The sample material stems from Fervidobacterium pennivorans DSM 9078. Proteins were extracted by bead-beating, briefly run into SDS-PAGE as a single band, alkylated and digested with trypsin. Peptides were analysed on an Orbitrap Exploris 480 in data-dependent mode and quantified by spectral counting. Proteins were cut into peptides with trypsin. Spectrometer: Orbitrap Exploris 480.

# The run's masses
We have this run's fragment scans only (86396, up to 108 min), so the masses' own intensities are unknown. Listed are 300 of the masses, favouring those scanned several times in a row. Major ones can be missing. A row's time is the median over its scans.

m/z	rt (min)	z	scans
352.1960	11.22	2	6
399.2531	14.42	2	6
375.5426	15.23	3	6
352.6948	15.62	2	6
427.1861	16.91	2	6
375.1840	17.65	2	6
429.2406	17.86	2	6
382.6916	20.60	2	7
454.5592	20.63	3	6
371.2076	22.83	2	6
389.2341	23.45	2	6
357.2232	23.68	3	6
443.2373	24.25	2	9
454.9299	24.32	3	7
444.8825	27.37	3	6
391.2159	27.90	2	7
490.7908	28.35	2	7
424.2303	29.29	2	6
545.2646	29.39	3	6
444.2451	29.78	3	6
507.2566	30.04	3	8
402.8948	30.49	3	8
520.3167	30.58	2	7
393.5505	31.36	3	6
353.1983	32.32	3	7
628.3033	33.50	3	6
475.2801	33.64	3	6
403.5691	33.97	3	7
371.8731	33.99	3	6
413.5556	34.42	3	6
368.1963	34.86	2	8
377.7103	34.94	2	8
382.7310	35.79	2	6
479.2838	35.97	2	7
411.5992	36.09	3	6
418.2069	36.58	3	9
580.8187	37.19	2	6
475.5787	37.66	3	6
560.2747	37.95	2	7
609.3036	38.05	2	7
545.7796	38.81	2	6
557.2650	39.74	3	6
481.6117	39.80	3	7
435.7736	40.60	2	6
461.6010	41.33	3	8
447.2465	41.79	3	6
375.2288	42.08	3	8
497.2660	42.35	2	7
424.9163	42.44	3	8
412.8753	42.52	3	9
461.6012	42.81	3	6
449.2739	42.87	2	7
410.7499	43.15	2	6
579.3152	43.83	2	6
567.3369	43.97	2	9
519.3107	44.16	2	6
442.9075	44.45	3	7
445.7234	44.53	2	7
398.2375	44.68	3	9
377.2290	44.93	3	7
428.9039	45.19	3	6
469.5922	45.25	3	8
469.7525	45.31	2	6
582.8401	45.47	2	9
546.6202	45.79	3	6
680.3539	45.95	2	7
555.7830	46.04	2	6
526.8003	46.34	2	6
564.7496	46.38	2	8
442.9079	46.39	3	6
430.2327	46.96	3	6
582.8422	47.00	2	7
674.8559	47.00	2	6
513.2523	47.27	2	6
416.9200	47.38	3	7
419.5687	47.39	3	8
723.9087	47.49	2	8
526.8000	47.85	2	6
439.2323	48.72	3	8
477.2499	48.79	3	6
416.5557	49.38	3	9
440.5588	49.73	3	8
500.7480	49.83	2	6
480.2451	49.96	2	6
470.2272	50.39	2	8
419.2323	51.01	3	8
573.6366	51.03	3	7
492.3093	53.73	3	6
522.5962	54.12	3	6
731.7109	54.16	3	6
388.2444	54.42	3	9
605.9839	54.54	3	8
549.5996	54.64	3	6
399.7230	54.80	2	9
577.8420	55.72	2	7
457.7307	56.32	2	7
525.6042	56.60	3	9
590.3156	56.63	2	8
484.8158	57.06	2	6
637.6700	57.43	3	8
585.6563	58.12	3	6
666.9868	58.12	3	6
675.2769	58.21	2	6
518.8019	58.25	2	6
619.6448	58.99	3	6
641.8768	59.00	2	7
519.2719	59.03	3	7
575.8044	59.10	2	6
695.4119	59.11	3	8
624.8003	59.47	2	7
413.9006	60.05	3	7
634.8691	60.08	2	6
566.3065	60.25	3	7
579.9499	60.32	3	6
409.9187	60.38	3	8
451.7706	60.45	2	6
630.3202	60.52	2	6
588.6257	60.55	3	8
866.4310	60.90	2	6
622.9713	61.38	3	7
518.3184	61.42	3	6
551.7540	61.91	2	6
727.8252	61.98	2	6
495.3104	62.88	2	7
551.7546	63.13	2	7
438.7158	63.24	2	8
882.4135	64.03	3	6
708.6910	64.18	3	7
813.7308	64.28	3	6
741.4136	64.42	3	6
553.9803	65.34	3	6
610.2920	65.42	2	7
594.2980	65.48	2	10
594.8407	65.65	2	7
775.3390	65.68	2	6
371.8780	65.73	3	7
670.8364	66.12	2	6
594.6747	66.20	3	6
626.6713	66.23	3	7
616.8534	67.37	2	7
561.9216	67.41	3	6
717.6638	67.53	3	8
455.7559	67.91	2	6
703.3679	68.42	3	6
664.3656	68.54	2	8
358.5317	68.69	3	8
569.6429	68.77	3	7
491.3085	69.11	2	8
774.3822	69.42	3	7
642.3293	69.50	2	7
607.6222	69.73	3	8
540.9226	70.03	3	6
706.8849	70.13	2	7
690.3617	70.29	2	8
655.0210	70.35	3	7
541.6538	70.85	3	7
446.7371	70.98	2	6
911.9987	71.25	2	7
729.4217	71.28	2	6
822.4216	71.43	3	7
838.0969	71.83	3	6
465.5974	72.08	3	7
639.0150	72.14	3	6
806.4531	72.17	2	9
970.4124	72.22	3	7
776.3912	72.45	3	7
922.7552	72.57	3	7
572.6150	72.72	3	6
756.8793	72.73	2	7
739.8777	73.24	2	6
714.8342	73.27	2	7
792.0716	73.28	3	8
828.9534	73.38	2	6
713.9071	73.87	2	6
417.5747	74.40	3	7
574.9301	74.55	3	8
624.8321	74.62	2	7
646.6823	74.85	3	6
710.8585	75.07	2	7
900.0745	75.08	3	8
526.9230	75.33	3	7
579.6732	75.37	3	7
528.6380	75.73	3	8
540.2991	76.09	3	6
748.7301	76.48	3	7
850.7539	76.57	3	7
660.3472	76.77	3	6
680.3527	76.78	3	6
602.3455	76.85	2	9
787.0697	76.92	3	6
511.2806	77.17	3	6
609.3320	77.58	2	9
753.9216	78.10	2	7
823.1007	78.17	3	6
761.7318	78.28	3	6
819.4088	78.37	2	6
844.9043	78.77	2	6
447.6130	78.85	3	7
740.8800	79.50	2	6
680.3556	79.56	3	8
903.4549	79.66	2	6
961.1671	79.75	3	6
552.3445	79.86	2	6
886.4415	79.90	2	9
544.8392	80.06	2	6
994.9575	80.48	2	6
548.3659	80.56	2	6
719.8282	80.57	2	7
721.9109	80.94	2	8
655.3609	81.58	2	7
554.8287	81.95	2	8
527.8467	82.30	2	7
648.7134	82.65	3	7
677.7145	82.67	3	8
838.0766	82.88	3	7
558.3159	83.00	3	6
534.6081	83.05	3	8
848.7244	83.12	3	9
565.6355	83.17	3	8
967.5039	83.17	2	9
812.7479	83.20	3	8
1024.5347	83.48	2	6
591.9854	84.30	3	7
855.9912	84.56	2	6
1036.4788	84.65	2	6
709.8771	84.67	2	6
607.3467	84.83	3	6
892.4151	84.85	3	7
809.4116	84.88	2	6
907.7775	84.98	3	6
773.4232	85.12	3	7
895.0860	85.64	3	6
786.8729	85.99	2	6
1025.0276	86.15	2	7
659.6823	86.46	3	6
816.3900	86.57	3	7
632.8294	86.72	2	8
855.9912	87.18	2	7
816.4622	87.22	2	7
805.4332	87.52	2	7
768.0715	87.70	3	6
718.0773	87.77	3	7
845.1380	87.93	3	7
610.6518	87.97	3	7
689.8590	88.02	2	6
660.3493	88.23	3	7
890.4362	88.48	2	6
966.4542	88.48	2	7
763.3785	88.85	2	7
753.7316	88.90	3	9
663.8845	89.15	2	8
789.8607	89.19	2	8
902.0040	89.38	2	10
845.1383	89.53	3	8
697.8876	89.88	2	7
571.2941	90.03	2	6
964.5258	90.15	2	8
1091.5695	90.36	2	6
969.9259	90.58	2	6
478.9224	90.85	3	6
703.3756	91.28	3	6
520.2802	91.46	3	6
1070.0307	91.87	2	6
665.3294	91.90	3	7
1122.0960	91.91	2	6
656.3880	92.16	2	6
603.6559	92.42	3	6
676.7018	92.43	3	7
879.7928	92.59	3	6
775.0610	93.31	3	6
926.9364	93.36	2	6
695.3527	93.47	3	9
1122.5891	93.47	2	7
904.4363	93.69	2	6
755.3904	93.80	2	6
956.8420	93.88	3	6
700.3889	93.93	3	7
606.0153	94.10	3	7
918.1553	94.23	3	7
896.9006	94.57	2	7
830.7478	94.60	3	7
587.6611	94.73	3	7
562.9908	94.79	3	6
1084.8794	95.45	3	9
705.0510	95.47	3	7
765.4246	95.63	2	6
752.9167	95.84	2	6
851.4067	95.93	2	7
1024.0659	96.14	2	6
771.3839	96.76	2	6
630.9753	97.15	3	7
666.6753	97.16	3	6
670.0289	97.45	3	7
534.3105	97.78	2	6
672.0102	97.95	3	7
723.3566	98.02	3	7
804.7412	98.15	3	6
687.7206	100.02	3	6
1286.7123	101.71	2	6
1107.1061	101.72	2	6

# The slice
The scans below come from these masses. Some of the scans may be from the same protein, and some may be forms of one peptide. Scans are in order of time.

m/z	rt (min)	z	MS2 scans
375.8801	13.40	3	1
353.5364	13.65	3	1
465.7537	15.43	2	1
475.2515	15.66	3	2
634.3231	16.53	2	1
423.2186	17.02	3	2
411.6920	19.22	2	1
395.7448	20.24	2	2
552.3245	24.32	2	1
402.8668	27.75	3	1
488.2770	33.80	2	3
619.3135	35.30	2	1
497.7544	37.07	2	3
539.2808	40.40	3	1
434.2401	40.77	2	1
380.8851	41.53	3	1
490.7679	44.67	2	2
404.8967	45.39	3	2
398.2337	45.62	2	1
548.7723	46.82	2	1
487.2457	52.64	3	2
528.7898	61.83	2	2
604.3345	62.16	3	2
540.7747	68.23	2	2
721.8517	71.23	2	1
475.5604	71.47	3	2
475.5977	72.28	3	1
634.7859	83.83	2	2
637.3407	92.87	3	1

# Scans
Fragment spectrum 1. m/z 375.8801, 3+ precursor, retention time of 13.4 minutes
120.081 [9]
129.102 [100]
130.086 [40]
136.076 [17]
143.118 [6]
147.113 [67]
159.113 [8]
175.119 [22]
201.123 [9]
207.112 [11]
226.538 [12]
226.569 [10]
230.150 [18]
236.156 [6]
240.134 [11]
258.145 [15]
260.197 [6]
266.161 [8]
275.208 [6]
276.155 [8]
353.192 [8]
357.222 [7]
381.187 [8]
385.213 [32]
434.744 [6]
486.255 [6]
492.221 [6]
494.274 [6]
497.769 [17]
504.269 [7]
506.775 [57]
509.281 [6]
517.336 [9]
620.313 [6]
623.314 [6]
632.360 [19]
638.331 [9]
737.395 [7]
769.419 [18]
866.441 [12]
Peak assignments:
147.113	y1
276.155	y2
504.269	y4
632.360	y5
769.419	y6
385.213	y6^2+
434.744	y7^2+
506.775	y9^2+
258.145	b3
494.274	b5
129.102	y1-18
130.086	y1-17
486.255	y4-18
497.769	y9-18^2+
240.134	b3-18
143.118	a2
230.150	a3
266.161	int. HK
381.187	int. GSVH
Interpretation: LGSVHKEVEK (confidence 0.99)
Protein: Transporter gate domain protein (Ferpe_0602, H9UB39)

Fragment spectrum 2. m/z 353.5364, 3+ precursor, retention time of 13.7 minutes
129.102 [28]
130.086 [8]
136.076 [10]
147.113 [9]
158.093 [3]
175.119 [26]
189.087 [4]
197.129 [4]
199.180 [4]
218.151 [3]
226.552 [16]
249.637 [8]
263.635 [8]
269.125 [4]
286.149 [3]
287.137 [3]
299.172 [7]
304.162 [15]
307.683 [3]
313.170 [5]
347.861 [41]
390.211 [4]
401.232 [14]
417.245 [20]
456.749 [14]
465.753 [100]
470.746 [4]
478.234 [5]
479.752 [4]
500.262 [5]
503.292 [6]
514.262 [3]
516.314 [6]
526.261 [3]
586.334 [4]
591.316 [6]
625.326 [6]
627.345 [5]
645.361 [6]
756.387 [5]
Peak assignments:
175.119	y1
304.162	y2
417.245	y3
516.314	y4
645.361	y5
401.232	y6^2+
465.753	y7^2+
158.093	y1-17
286.149	y2-18
287.137	y2-17
627.345	y5-18
456.749	y7-18^2+
526.261	b4-17
263.635	b4-17^2+
625.326	b5-17
313.170	b5-17^2+
347.861	precursor-17^3+
514.262	int. EREV
Interpretation: KEREVIER (confidence 0.99)
Protein: TIGR00153 family protein (Ferpe_1754, H9UE64)

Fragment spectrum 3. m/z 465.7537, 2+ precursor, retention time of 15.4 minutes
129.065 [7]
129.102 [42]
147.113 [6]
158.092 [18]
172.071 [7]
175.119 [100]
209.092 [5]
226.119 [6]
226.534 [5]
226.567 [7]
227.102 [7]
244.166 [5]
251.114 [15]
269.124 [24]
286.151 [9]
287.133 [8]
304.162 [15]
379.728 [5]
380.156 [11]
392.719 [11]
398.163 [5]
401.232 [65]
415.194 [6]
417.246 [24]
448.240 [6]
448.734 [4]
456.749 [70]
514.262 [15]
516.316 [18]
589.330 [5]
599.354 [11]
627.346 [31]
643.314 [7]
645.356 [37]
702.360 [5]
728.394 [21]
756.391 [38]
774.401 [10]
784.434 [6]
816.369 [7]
Compared with scan 2, this peptide measures about 128.09 Da lighter. The peaks in common include scan 2's y1, y2, y3, y4, y5 and y6^2+.
Peak assignments:
175.119	y1
304.162	y2
417.246	y3
516.316	y4
645.356	y5
401.232	y6^2+
286.151	b2
415.194	b3
514.262	b4
627.346	b5
756.391	b6
158.092	y1-17
287.133	y2-17
784.434	y6-17
392.719	y6-17^2+
269.124	b2-17
398.163	b3-17
599.354	a5
728.394	a6
456.749	precursor-18^2+
Interpretation: EREVIER (confidence 0.99)
Protein: TIGR00153 family protein (Ferpe_1754, H9UE64)

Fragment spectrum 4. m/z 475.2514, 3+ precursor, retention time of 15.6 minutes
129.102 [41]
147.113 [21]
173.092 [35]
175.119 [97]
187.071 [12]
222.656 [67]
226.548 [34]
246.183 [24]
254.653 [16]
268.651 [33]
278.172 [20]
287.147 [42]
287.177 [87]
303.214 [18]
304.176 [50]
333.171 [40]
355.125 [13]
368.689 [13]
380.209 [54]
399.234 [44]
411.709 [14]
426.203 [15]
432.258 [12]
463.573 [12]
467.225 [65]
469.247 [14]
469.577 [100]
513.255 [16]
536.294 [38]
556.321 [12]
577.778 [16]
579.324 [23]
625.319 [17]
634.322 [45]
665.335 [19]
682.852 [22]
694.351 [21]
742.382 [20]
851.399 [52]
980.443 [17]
Peak assignments:
175.119	y1
222.656	y3^2+
287.177	y4^2+
380.209	y6^2+
513.255	y8^2+
577.778	y9^2+
634.322	y10^2+
399.234	b3
536.294	b4
268.651	b4^2+
665.335	b5
333.171	b5^2+
368.689	b6^2+
851.399	b7
426.203	b7^2+
980.443	b8
625.319	b10^2+
556.321	y4-17
278.172	y4-18^2+
742.382	y6-17
469.247	precursor-18^3+
469.577	precursor-17^3+
187.071	int. AD
Interpretation: RIEHEADELRR (confidence 0.99)
Protein: TIGR00153 family protein (Ferpe_1754, H9UE64)

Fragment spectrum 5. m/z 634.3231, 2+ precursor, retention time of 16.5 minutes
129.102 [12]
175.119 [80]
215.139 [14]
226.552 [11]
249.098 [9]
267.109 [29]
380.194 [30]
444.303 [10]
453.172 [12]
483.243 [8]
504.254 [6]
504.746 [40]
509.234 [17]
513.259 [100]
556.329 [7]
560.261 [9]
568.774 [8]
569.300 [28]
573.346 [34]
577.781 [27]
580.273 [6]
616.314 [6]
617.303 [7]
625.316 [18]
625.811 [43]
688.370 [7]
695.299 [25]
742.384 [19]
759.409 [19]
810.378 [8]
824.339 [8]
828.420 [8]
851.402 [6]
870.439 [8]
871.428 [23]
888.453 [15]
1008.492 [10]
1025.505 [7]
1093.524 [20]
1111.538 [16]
Relative to scan 4, this peptide measures about 156.10 Da lighter. Shared peaks include scan 4's y1, y8^2+ and y9^2+. Moved by the same mass: scan 4's b4 to 380.194 (b3 here), b5 to 509.234 (b4 here), b7 to 695.299 (b6 here), b8 to 824.339 (b7 here).
Peak assignments:
175.119	y1
444.303	y3
573.346	y4
688.370	y5
759.409	y6
888.453	y7
1025.505	y8
513.259	y8^2+
577.781	y9^2+
380.194	b3
509.234	b4
580.273	b5
695.299	b6
824.339	b7
1093.524	b9
742.384	y6-17
870.439	y7-18
871.428	y7-17
1008.492	y8-17
504.254	y8-18^2+
504.746	y8-17^2+
568.774	y9-18^2+
215.139	a2
625.316	precursor-18^2+
625.811	precursor-17^2+
249.098	int. EH-18
267.109	int. EH
453.172	int. HEAD
Interpretation: IEHEADELRR (confidence 0.99)
Protein: TIGR00153 family protein (Ferpe_1754, H9UE64)

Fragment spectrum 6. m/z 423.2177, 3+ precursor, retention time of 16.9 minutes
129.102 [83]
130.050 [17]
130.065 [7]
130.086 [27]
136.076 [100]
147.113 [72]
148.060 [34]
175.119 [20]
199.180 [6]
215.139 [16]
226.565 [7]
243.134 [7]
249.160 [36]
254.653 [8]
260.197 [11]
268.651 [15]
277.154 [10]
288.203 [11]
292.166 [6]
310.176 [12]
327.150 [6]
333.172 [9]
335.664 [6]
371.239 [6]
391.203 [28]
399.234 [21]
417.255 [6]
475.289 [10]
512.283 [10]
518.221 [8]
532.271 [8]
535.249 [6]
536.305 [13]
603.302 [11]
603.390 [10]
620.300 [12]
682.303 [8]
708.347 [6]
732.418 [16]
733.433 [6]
Against scan 4, this peptide measures about 156.10 Da lighter. Shared peaks include that scan's b3, b4^2+, b5^2+ and y1.
Peak assignments:
175.119	y1
288.203	y2
532.271	y4
399.234	b3
268.651	b4^2+
333.172	b5^2+
371.239	a3
Interpretation: RIEHEADELR (confidence 0.90)
Protein: TIGR00153 family protein (Ferpe_1754, H9UE64)

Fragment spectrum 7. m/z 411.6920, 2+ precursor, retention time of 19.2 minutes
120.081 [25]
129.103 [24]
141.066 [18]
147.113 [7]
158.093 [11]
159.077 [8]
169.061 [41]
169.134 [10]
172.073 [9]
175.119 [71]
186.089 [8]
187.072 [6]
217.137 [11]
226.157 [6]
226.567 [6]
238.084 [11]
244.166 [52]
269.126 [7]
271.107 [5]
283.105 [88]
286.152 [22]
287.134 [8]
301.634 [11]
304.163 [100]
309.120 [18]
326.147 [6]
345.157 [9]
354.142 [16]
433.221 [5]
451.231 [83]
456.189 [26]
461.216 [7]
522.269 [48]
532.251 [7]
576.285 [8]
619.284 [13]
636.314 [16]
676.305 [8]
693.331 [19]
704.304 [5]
Peak assignments:
175.119	y1
304.163	y2
451.231	y3
522.269	y4
636.314	y5
693.331	y6
187.072	b2
158.093	y1-17
286.152	y2-18
287.134	y2-17
433.221	y3-18
619.284	y5-17
676.305	y6-17
169.061	b2-18
283.105	b3-18
354.142	b4-18
159.077	a2
172.073	int. GN
186.089	int. NA
120.081	immonium F
Interpretation: EGNAFER (confidence 0.99)
Protein: Transporter gate domain protein (Ferpe_0602, H9UB39)

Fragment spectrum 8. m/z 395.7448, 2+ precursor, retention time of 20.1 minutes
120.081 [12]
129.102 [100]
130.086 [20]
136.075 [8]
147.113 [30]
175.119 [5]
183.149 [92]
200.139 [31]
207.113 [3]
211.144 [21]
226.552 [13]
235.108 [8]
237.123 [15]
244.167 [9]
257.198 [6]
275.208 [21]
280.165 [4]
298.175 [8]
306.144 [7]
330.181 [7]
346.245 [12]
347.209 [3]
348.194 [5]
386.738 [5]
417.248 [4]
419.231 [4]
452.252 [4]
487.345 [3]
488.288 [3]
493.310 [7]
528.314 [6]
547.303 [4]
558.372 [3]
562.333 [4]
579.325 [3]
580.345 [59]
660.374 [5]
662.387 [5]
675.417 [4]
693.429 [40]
Peak assignments:
147.113	y1
275.208	y2
346.245	y3
493.310	y4
580.345	y5
693.429	y6
211.144	b2
298.175	b3
129.102	y1-18
130.086	y1-17
257.198	y2-18
562.333	y5-18
675.417	y6-18
280.165	b3-18
183.149	a2
386.738	precursor-18^2+
200.139	int. AK
207.113	int. SF-28
235.108	int. SF
306.144	int. SFA
330.181	int. LSF-18
347.209	int. FAK
348.194	int. LSF
419.231	int. LSFA
120.081	immonium F
Interpretation: PLSFAKK (confidence 0.99)
Protein: TIGR00153 family protein (Ferpe_1754, H9UE64)

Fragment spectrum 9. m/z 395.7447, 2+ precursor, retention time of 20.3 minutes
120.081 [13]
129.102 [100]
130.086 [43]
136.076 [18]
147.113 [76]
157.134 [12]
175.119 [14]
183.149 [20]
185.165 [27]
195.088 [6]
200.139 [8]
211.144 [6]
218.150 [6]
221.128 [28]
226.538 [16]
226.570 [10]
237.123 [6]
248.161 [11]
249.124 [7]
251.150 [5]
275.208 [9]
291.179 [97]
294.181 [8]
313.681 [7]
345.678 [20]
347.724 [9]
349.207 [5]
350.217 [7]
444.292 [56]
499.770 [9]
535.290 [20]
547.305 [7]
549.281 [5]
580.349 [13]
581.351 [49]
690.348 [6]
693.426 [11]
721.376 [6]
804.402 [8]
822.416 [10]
Same precursor as scan 8 and at about the same time. Recurring here: scan 8's b2, y1, y2, y5 and y6.
Peak assignments:
147.113	y1
275.208	y2
580.349	y5
693.426	y6
211.144	b2
129.102	y1-18
130.086	y1-17
183.149	a2
120.081	immonium F
Interpretation: PLSFAKK (confidence 0.95)
Protein: TIGR00153 family protein (Ferpe_1754, H9UE64)

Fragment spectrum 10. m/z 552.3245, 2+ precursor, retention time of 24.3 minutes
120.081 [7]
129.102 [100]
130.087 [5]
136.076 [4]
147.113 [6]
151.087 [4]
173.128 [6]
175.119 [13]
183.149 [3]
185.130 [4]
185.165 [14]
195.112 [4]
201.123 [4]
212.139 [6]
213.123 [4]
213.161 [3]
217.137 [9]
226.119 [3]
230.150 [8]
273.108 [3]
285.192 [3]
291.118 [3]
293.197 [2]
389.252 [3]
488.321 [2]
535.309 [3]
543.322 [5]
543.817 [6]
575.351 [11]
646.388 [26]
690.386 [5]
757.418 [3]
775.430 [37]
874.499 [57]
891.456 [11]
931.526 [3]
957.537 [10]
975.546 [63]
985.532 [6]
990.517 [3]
Peak assignments:
175.119	y1
389.252	y3
488.321	y4
575.351	y5
646.388	y6
775.430	y7
874.499	y8
975.546	y9
230.150	b2
757.418	y7-18
957.537	y9-18
212.139	b2-18
213.123	b2-17
543.322	precursor-18^2+
173.128	int. TV-28
201.123	int. TV
Interpretation: KTVEASVTLR (confidence 0.99)
Protein: TIGR00153 family protein (Ferpe_1754, H9UE64)

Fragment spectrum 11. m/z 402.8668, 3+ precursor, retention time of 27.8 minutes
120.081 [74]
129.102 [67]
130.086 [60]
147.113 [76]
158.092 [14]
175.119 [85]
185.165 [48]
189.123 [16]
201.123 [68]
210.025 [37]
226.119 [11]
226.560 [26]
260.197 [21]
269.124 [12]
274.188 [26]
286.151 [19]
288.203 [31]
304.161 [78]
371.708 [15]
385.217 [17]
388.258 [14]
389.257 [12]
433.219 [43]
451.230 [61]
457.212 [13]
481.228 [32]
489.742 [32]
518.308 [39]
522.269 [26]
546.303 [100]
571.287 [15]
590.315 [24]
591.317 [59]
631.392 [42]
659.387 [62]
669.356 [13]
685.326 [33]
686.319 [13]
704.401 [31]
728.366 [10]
Compared with scan 7, this peptide measures about 384.21 Da heavier. The peaks in common include scan 7's y1, y2, y3 and y4. Shifted by that mass: that scan's b2 to 571.287 (b5 here).
Peak assignments:
175.119	y1
304.161	y2
451.230	y3
226.119	y3^2+
522.269	y4
489.742	y8^2+
385.217	b3
571.287	b5
685.326	b6
158.092	y1-17
286.151	y2-18
433.219	y3-18
481.228	y8-17^2+
201.123	a2
457.212	int. REGN
120.081	immonium F
Interpretation: DIREGNAFER (confidence 0.99)
Protein: Transporter gate domain protein (Ferpe_0602, H9UB39)

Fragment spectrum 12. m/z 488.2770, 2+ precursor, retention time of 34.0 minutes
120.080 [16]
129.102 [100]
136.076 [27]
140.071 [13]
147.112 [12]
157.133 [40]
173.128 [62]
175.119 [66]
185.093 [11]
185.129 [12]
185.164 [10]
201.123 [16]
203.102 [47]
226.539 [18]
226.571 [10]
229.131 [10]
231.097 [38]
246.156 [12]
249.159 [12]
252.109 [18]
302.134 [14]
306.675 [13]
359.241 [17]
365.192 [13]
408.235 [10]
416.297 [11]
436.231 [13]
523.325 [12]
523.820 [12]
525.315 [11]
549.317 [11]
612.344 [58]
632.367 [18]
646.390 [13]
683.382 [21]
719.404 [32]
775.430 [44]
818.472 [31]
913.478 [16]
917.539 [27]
Relative to scan 10, the neutral mass is about 128.09 Da lighter. The peaks in common include scan 10's y1, y6 and y7.
Peak assignments:
175.119	y1
646.390	y6
775.430	y7
201.123	b2
173.128	a2
Interpretation: TVEASVTLR (confidence 0.90)
Protein: TIGR00153 family protein (Ferpe_1754, H9UE64)
Apparently also in the isolation window: TEAIKVVSSELKR [z=3] - b2 231.097, b3 302.134, y3 416.297, y6 719.404, y7 818.472, y8 917.539

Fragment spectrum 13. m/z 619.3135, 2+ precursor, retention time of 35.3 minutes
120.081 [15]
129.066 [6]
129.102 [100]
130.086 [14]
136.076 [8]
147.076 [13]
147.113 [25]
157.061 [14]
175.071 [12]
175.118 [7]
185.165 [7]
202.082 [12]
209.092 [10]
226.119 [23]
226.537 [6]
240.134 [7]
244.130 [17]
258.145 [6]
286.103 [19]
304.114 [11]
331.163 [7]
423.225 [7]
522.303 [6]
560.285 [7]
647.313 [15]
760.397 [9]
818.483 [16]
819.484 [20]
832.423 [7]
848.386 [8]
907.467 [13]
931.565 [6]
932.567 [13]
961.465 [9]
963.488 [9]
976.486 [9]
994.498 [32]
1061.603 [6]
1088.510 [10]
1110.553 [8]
Peak assignments:
147.113	y1
423.225	y3
560.285	y4
647.313	y5
760.397	y6
907.467	y7
994.498	y8
244.130	b2
331.163	b3
129.102	y1-18
130.086	y1-17
258.145	y2-18
976.486	y8-18
226.119	b2-18
120.081	immonium F
Interpretation: DKSFISHFEK (confidence 0.99)
Protein: Transporter gate domain protein (Ferpe_0602, H9UB39)

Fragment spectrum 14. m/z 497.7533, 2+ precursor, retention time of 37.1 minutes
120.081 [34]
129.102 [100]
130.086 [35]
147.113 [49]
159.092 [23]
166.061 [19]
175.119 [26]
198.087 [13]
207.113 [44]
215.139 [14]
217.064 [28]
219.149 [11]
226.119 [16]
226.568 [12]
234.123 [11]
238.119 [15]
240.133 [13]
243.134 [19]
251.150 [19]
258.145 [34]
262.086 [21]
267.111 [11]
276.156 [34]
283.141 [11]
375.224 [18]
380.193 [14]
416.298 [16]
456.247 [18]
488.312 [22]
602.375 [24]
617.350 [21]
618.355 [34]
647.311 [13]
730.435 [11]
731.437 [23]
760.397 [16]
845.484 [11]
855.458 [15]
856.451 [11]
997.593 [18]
Compared with scan 13, this peptide measures about 243.12 Da lighter. Recurring here: that scan's y1, y5 and y6.
Peak assignments:
147.113	y1
276.156	y2
647.311	y5
760.397	y6
129.102	y1-18
130.086	y1-17
258.145	y2-18
207.113	a2
120.081	immonium F
Interpretation: SFISHFEK (confidence 0.98)
Protein: Transporter gate domain protein (Ferpe_0602, H9UB39)

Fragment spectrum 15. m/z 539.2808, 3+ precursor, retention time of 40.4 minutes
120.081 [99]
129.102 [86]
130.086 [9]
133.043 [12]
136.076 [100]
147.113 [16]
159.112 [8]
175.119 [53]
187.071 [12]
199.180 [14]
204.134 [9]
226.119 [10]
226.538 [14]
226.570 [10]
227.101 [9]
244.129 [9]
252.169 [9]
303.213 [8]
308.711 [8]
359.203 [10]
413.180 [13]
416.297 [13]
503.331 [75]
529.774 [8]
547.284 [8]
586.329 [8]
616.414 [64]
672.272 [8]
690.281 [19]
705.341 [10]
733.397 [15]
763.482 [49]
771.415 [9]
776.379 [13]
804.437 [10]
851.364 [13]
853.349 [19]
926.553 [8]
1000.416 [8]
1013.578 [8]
Peak assignments:
175.119	y1
303.213	y2
416.297	y3
503.331	y4
252.169	y4^2+
616.414	y5
308.711	y5^2+
763.482	y6
926.553	y7
1013.578	y8
690.281	b6
853.349	b7
1000.416	b8
672.272	b6-18
133.043	a1
244.129	int. DK
120.081	immonium F
136.076	immonium Y
Interpretation: C[Carbamidomethyl]DKAQSYFLSIKR (confidence 0.99)
Protein: TIGR00153 family protein (Ferpe_1754, H9UE64)

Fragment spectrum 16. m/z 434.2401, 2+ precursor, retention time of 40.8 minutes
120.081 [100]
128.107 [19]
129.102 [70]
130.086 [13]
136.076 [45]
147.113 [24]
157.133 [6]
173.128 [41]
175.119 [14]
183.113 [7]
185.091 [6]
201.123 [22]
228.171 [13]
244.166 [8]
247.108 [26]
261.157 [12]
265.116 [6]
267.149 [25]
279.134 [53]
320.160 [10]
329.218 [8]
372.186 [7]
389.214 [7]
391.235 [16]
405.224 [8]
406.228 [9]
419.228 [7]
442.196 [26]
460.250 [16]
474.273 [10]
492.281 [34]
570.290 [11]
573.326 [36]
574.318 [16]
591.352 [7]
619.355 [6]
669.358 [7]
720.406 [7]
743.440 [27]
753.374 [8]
Peak assignments:
147.113	y1
261.157	y3
389.214	y4
460.250	y5
573.326	y6
720.406	y7
129.102	y1-18
130.086	y1-17
372.186	y4-17
267.149	a2
120.081	immonium F
Interpretation: FFIAQGGK (confidence 0.99)
Protein: Transporter gate domain protein (Ferpe_0602, H9UB39)

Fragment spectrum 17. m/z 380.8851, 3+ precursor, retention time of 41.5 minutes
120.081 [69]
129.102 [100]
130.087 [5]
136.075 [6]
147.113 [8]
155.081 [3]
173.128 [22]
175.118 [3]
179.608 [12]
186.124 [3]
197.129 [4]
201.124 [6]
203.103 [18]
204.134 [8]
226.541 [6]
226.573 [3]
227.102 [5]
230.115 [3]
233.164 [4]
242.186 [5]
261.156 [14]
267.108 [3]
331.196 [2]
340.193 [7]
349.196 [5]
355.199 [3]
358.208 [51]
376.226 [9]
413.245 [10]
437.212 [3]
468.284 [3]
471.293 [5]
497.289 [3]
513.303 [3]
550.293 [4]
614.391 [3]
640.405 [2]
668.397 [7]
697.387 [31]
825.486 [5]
Peak assignments:
203.103	y2
331.196	y3
614.391	y6
376.226	y7^2+
497.289	y9^2+
261.156	b2
233.164	a2
437.212	int. LEHG
120.081	immonium F
Interpretation: FLEHGLIKPS (confidence 0.90)
Protein: Transporter gate domain protein (Ferpe_0602, H9UB39)

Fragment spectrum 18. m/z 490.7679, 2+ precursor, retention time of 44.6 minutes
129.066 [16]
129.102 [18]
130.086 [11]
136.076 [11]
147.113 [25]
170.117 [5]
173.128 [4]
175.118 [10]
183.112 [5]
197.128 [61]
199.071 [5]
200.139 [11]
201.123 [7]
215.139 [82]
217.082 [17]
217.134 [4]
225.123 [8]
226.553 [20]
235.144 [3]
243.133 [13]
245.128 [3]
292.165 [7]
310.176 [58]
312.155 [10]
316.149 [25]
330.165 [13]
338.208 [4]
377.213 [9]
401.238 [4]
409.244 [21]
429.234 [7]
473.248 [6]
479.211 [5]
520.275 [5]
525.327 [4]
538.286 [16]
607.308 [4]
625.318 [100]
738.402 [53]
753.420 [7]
Peak assignments:
147.113	y1
310.176	y2
409.244	y3
538.286	y4
625.318	y5
738.402	y6
243.133	b2
129.102	y1-18
130.086	y1-17
292.165	y2-18
520.275	y4-18
607.308	y5-18
225.123	b2-18
338.208	b3-18
215.139	a2
173.128	int. IS-28
183.112	int. IS-18
199.071	int. SE-18
201.123	int. IS
217.082	int. SE
312.155	int. ISE-18
316.149	int. SEV
330.165	int. ISE
429.234	int. ISEV
479.211	int. SEVY
136.076	immonium Y
Interpretation: EIISEVYK (confidence 0.99)
Protein: TIGR00153 family protein (Ferpe_1754, H9UE64)

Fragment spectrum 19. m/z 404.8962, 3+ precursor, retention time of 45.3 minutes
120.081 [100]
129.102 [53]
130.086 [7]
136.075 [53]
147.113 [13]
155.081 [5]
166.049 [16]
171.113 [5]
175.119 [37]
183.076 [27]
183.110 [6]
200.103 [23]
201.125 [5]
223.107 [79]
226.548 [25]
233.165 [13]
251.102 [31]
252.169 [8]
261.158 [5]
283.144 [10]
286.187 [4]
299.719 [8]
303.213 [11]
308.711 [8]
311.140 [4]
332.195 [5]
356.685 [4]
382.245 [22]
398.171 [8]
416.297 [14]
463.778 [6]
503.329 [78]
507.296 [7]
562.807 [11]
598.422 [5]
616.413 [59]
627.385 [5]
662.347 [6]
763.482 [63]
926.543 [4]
Compared with scan 15, this peptide measures about 403.15 Da lighter. The peaks in common include that scan's y2, y3, y4, y4^2+, y5, y5^2+, y6 and y7.
Peak assignments:
175.119	y1
303.213	y2
416.297	y3
503.329	y4
252.169	y4^2+
616.413	y5
308.711	y5^2+
763.482	y6
382.245	y6^2+
926.543	y7
463.778	y7^2+
507.296	y8^2+
200.103	b2
286.187	y2-17
562.807	y9-17^2+
183.076	b2-17
201.125	int. LS
223.107	int. SY-28
233.165	int. FL-28
251.102	int. SY
261.158	int. FL
283.144	int. YF-28
311.140	int. YF
398.171	int. SYF
120.081	immonium F
136.075	immonium Y
Interpretation: AQSYFLSIKR (confidence 0.99)
Protein: TIGR00153 family protein (Ferpe_1754, H9UE64)

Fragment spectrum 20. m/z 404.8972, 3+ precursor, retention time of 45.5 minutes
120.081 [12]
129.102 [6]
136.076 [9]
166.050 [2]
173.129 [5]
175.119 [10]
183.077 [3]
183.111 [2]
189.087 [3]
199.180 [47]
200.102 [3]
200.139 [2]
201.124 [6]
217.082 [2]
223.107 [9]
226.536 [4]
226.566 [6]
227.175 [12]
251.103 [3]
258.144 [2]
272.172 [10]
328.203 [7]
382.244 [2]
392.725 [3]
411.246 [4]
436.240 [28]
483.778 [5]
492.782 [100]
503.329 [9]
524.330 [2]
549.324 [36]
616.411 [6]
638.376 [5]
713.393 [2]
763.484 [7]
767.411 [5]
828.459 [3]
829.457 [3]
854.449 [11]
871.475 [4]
The same precursor as scan 19 and at about the same time. Shared peaks include scan 19's b2, y1, y4, y5, y6 and y6^2+.
Peak assignments:
175.119	y1
503.329	y4
616.411	y5
763.484	y6
382.244	y6^2+
200.102	b2
200.139	y3-17^2+
183.077	b2-17
120.081	immonium F
136.076	immonium Y
Interpretation: AQSYFLSIKR (confidence 0.99)
Protein: TIGR00153 family protein (Ferpe_1754, H9UE64)

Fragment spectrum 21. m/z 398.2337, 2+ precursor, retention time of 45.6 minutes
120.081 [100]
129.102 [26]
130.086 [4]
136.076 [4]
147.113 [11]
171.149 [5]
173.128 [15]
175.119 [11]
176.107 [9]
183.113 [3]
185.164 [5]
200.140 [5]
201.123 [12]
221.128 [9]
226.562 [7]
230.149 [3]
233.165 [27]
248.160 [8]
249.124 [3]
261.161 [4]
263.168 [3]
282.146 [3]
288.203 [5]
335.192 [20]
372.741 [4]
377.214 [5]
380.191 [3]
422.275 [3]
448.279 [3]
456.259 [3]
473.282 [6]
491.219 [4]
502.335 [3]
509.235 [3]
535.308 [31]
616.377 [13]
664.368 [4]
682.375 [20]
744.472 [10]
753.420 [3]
Peak assignments:
147.113	y1
248.160	y2
335.192	y3
448.279	y4
535.308	y5
682.375	y6
261.161	b2
129.102	y1-18
130.086	y1-17
230.149	y2-18
664.368	y6-18
233.165	a2
173.128	int. SI-28
183.113	int. SI-18
201.123	int. SI
120.081	immonium F
Interpretation: LFSISTK (confidence 0.99)
Protein: Transporter gate domain protein (Ferpe_0602, H9UB39)

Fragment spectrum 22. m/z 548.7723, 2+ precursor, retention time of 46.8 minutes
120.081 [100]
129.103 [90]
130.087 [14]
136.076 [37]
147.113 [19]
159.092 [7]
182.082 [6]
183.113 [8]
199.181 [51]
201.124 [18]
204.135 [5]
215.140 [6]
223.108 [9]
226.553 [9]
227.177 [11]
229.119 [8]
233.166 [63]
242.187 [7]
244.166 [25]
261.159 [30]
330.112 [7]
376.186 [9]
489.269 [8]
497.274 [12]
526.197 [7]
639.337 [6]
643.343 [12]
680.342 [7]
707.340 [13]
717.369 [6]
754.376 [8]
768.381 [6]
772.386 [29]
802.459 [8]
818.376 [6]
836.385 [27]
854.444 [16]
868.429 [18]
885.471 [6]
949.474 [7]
Peak assignments:
147.113	y1
204.135	y2
376.186	y4
489.269	y5
707.340	y7
949.474	y9
261.159	b2
836.385	b7
129.103	y1-18
130.087	y1-17
643.343	y7-64
772.386	y8-64
885.471	y9-64
818.376	b7-18
233.166	a2
201.124	int. LD-28
229.119	int. LD
120.081	immonium F
Interpretation: FLEAM[Oxidation]LDGGK (confidence 0.99)
Protein: Transporter gate domain protein (Ferpe_0602, H9UB39)

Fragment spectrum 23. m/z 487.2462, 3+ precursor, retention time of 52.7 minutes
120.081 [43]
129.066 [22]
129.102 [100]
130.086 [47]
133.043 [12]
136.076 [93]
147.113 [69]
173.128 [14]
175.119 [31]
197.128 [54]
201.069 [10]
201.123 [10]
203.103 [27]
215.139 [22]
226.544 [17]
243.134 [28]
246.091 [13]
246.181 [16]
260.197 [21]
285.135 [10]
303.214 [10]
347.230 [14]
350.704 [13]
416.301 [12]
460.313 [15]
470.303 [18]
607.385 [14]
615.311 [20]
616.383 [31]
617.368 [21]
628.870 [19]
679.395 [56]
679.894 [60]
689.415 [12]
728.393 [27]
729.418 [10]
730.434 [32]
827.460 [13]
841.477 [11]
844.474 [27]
Relative to scan 15, the neutral mass is about 156.10 Da lighter. Moved by the same mass: scan 15's y2 to 147.113 (y1 here), y3 to 260.197 (y2 here), y4 to 347.230 (y3 here), y5 to 460.313 (y4 here), y6 to 607.385 (y5 here).
Peak assignments:
147.113	y1
260.197	y2
347.230	y3
460.313	y4
607.385	y5
129.102	y1-18
130.086	y1-17
133.043	a1
120.081	immonium F
136.076	immonium Y
Interpretation: C[Carbamidomethyl]DKAQSYFLSIK (confidence 0.90)
Protein: TIGR00153 family protein (Ferpe_1754, H9UE64)
Apparently also in the isolation window: VTEREILEAIKR [z=3] - y1 175.119, b2 201.123, y2 303.214, y3 416.301, b5 615.311, b6 728.393, b7 841.477

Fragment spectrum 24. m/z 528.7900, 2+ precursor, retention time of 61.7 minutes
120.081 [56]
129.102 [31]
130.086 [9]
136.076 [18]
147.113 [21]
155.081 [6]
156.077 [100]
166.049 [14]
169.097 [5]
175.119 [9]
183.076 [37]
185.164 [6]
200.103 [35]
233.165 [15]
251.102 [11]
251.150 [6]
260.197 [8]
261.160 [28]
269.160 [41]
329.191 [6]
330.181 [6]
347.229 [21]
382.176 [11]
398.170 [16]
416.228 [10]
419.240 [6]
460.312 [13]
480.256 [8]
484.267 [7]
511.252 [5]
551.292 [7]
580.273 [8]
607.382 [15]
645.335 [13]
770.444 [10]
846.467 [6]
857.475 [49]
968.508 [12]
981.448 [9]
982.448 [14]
Against scan 19, this peptide measures about 156.10 Da lighter. Shared peaks include scan 19's b2. Moved by the same mass: that scan's y2 to 147.113 (y1 here), y3 to 260.197 (y2 here), y4 to 347.229 (y3 here), y5 to 460.312 (y4 here), y6 to 607.382 (y5 here).
Peak assignments:
147.113	y1
260.197	y2
347.229	y3
460.312	y4
607.382	y5
770.444	y6
857.475	y7
200.103	b2
129.102	y1-18
130.086	y1-17
968.508	y8-17
484.267	y8-18^2+
183.076	b2-17
233.165	int. FL-28
251.102	int. SY
261.160	int. FL
398.170	int. SYF
511.252	int. SYFL
120.081	immonium F
136.076	immonium Y
Interpretation: AQSYFLSIK (confidence 0.99)
Protein: TIGR00153 family protein (Ferpe_1754, H9UE64)

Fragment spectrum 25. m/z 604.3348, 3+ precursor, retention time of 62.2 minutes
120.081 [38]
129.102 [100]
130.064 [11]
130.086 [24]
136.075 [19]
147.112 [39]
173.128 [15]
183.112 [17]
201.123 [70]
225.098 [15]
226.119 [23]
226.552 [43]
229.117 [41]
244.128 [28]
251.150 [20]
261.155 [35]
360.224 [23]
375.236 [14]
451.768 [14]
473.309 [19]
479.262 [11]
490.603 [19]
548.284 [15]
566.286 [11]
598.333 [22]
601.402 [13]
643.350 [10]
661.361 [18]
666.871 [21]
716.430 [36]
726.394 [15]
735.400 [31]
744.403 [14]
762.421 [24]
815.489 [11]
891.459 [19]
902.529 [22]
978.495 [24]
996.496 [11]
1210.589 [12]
Peak assignments:
147.112	y1
261.155	y2
360.224	y3
473.309	y4
601.402	y5
716.430	y6
815.489	y7
902.529	y8
451.768	y8^2+
666.871	y12^2+
735.400	y13^2+
490.603	y13^3+
229.117	b2
479.262	b4
566.286	b5
996.496	b9
548.284	b10^2+
1210.589	b11
726.394	b13^2+
129.102	y1-18
130.086	y1-17
244.128	y2-17
661.361	b6-18
762.421	b7-18
891.459	b8-18
978.495	b9-18
201.123	a2
598.333	precursor-18^3+
225.098	int. HS
251.150	int. IH
Interpretation: EVIHSLTESVDKIVNK (confidence 0.99)
Protein: TIGR00153 family protein (Ferpe_1754, H9UE64)

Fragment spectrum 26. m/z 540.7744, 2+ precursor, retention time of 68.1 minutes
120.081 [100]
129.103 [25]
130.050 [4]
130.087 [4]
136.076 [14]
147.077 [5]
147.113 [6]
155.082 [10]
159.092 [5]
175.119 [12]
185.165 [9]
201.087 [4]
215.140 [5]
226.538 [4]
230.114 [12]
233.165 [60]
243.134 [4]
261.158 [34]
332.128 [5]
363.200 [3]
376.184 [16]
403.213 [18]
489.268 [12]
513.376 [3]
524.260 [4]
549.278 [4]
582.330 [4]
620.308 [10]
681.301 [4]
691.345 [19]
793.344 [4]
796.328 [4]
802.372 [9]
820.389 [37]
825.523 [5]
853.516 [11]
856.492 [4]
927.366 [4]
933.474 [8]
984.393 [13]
Compared with scan 22, the neutral mass is about 16.00 Da lighter. Shared peaks include scan 22's b2, y1, y4 and y5. Moved by the same mass: that scan's b7 to 820.389, y7 to 691.345, y9 to 933.474.
Peak assignments:
147.113	y1
376.184	y4
489.268	y5
620.308	y6
691.345	y7
933.474	y9
261.158	b2
820.389	b7
129.103	y1-18
130.087	y1-17
802.372	b7-18
233.165	a2
201.087	int. EA
215.140	int. LE-28
243.134	int. LE
332.128	int. EAM
120.081	immonium F
Interpretation: FLEAMLDGGK (confidence 0.99)
Protein: Transporter gate domain protein (Ferpe_0602, H9UB39)

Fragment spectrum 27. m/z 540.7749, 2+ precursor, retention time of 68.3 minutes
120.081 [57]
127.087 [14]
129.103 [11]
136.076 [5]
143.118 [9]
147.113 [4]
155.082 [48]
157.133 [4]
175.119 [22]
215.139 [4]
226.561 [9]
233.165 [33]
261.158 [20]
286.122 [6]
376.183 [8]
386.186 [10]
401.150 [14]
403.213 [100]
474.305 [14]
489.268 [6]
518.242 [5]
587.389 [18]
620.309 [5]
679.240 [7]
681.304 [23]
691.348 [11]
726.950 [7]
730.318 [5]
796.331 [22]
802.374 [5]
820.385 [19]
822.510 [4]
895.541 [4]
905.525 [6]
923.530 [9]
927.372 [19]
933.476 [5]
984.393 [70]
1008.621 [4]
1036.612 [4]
The same precursor as scan 26 and at about the same time. The peaks in common include scan 26's b2, b7, y1, y4, y5, y6, y7 and y9.
Peak assignments:
147.113	y1
376.183	y4
489.268	y5
620.309	y6
691.348	y7
933.476	y9
261.158	b2
820.385	b7
129.103	y1-18
233.165	a2
120.081	immonium F
Interpretation: FLEAMLDGGK (confidence 0.99)
Protein: Transporter gate domain protein (Ferpe_0602, H9UB39)
Apparently also in the isolation window: AVLRPVEGTILTVVR [z=3] - y1 175.119, y4 474.305, y5 587.389, b9 923.530, b10 1036.612

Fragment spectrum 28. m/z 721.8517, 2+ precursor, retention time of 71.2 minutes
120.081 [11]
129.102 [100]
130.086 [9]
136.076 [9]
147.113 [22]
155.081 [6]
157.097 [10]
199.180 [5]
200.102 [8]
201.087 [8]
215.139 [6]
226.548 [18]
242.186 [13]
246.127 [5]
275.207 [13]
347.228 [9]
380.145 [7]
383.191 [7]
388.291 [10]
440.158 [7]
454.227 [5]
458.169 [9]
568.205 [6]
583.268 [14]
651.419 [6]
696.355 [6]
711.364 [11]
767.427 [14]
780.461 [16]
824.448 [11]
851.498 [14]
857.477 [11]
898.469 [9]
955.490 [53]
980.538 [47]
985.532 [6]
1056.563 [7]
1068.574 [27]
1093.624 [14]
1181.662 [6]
Peak assignments:
147.113	y1
347.228	y3
857.477	y7
985.532	y8
1056.563	y9
458.169	b4
129.102	y1-18
130.086	y1-17
242.186	y2-18
440.158	b4-18
120.081	immonium F
136.076	immonium Y
Interpretation: C[Pyro-carbamidomethyl]DKAQSYFLSIK (confidence 0.40)
Protein: TIGR00153 family protein (Ferpe_1754, H9UE64), if the peptide is right

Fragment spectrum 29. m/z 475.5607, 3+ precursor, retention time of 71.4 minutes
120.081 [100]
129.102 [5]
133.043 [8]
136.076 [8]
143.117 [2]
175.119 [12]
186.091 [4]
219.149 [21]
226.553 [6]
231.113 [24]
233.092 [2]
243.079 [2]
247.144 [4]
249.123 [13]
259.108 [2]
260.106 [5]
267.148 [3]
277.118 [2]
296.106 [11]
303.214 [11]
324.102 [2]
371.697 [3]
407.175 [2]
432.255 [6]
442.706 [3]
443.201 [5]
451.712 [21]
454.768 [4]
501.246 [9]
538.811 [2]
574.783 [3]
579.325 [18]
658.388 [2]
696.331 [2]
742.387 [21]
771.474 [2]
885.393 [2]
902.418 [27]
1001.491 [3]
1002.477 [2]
Peak assignments:
175.119	y1
303.214	y2
432.255	y3
579.325	y4
742.387	y5
371.697	y5^2+
902.418	y6
451.712	y6^2+
1001.491	y7
501.246	y7^2+
574.783	y8^2+
277.118	b2
885.393	y6-17
442.706	y6-18^2+
443.201	y6-17^2+
259.108	b2-18
249.123	a2
219.149	int. FV-28
247.144	int. FV
260.106	int. VC[Carbamidomethyl]
296.106	int. C[Carbamidomethyl]Y-28
324.102	int. C[Carbamidomethyl]Y
407.175	int. FVC[Carbamidomethyl]
120.081	immonium F
133.043	immonium C(cam)
136.076	immonium Y
Interpretation: EFFVC[Carbamidomethyl]YFEKR (confidence 0.99)
Protein: TIGR00153 family protein (Ferpe_1754, H9UE64)

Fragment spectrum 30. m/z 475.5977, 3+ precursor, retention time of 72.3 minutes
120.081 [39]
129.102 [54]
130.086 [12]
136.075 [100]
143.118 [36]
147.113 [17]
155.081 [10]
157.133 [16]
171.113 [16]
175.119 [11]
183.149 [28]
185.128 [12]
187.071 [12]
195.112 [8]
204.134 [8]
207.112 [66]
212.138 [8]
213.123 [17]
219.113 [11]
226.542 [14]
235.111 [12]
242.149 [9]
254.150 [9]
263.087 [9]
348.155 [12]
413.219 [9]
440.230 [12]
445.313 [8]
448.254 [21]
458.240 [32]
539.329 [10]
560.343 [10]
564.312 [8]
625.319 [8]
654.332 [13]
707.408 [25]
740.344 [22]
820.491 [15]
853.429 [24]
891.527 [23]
Peak assignments:
147.113	y1
204.134	y2
445.313	y4
560.343	y5
707.408	y6
820.491	y7
891.527	y8
129.102	y1-18
130.086	y1-17
207.112	a2
143.118	int. GI-28
157.133	int. IA-28
171.113	int. GI
185.128	int. IA
187.071	int. EG
242.149	int. GIA
120.081	immonium F
136.075	immonium Y
Interpretation: AYEGIALFDKLGK (confidence 0.99)
Protein: Transporter gate domain protein (Ferpe_0602, H9UB39)

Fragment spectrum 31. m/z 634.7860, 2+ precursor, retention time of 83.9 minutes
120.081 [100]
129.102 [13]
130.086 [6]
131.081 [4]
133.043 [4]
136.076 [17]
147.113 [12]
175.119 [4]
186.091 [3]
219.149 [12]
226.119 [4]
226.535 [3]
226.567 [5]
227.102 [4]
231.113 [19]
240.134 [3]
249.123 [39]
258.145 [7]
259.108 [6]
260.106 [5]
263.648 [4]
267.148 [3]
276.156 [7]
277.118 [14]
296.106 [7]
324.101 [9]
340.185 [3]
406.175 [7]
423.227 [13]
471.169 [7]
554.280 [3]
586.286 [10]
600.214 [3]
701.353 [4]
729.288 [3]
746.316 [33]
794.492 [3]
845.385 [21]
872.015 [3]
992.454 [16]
Compared with scan 29, this peptide measures about 156.10 Da lighter. Shared peaks include scan 29's b2. Shifted by that mass: that scan's y2 to 147.113 (y1 here), y3 to 276.156 (y2 here), y4 to 423.227 (y3 here), y5 to 586.286 (y4 here), y6 to 746.316 (y5 here).
Peak assignments:
147.113	y1
276.156	y2
423.227	y3
586.286	y4
746.316	y5
845.385	y6
992.454	y7
277.118	b2
129.102	y1-18
130.086	y1-17
258.145	y2-18
729.288	y5-17
259.108	b2-18
406.175	b3-18
249.123	a2
260.106	int. VC[Carbamidomethyl]
296.106	int. C[Carbamidomethyl]Y-28
324.101	int. C[Carbamidomethyl]Y
471.169	int. C[Carbamidomethyl]YF
600.214	int. C[Carbamidomethyl]YFE
120.081	immonium F
133.043	immonium C(cam)
136.076	immonium Y
Interpretation: EFFVC[Carbamidomethyl]YFEK (confidence 0.99)
Protein: TIGR00153 family protein (Ferpe_1754, H9UE64)

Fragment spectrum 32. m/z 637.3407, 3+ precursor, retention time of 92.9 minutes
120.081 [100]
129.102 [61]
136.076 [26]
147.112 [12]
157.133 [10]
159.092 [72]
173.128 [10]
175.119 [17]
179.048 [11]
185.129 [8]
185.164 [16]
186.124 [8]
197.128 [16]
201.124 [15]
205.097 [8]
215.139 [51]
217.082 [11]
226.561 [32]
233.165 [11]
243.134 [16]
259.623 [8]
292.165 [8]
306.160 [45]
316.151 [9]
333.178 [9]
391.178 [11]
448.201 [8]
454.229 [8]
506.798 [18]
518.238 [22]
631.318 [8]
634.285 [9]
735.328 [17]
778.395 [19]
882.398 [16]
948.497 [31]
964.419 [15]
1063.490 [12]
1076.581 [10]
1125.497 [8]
Peak assignments:
175.119	y1
306.160	y2
518.238	y4
259.623	y4^2+
631.318	y5
778.395	y6
948.497	y8
1076.581	y9
243.134	b2
215.139	a2
173.128	int. IS-28
186.124	int. KG
201.124	int. IS
217.082	int. SE
292.165	int. YK
316.151	int. SEV
120.081	immonium F
136.076	immonium Y
Interpretation: EIISEVYKGLFLPDMR (confidence 0.99)
Protein: TIGR00153 family protein (Ferpe_1754, H9UE64)

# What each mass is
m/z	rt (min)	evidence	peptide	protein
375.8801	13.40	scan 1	LGSVHKEVEK	Transporter gate domain protein (H9UB39)
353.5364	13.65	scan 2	KEREVIER	TIGR00153 family protein (H9UE64)
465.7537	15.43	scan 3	EREVIER	TIGR00153 family protein (H9UE64)
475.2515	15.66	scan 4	RIEHEADELRR	TIGR00153 family protein (H9UE64)
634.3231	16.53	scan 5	IEHEADELRR	TIGR00153 family protein (H9UE64)
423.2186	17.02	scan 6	RIEHEADELR	TIGR00153 family protein (H9UE64)
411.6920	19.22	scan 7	EGNAFER	Transporter gate domain protein (H9UB39)
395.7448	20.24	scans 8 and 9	PLSFAKK	TIGR00153 family protein (H9UE64)
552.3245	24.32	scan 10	KTVEASVTLR	TIGR00153 family protein (H9UE64)
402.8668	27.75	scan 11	DIREGNAFER	Transporter gate domain protein (H9UB39)
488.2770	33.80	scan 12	TVEASVTLR	TIGR00153 family protein (H9UE64)
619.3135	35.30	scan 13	DKSFISHFEK	Transporter gate domain protein (H9UB39)
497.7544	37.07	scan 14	SFISHFEK	Transporter gate domain protein (H9UB39)
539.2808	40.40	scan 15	C[Carbamidomethyl]DKAQSYFLSIKR	TIGR00153 family protein (H9UE64)
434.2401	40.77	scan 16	FFIAQGGK	Transporter gate domain protein (H9UB39)
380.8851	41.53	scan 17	FLEHGLIKPS	Transporter gate domain protein (H9UB39)
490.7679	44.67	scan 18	EIISEVYK	TIGR00153 family protein (H9UE64)
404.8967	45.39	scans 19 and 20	AQSYFLSIKR	TIGR00153 family protein (H9UE64)
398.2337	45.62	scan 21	LFSISTK	Transporter gate domain protein (H9UB39)
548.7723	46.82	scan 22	FLEAM[Oxidation]LDGGK	Transporter gate domain protein (H9UB39)
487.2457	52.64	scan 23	C[Carbamidomethyl]DKAQSYFLSIK	TIGR00153 family protein (H9UE64)
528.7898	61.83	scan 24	AQSYFLSIK	TIGR00153 family protein (H9UE64)
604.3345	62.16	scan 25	EVIHSLTESVDKIVNK	TIGR00153 family protein (H9UE64)
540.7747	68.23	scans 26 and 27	FLEAMLDGGK	Transporter gate domain protein (H9UB39)
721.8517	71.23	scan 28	C[Pyro-carbamidomethyl]DKAQSYFLSIK (only a guess)	TIGR00153 family protein (H9UE64), if the peptide is right
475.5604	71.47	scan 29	EFFVC[Carbamidomethyl]YFEKR	TIGR00153 family protein (H9UE64)
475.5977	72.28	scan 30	AYEGIALFDKLGK	Transporter gate domain protein (H9UB39)
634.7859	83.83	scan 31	EFFVC[Carbamidomethyl]YFEK	TIGR00153 family protein (H9UE64)
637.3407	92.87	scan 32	EIISEVYKGLFLPDMR	TIGR00153 family protein (H9UE64)

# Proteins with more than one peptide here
- Scans 1, 7, 11, 13, 14, 16, 17, 21, 22, 26, 27 and 30: 10 peptides of Transporter gate domain protein (Ferpe_0602, H9UB39). These scans cover residues 115-124, 146-153, 179-185, 188-197, 204-223, 261-273 and 311-320 of its 378 residues.
- Scans 2, 3, 4, 5, 6, 8, 9, 10, 12, 15, 18, 19, 20, 23, 24, 25, 29, 31 and 32: 17 peptides of TIGR00153 family protein (Ferpe_1754, H9UE64). These scans cover residues 2-15 and 22-96 of its 215 residues. Scan 28 may belong here too.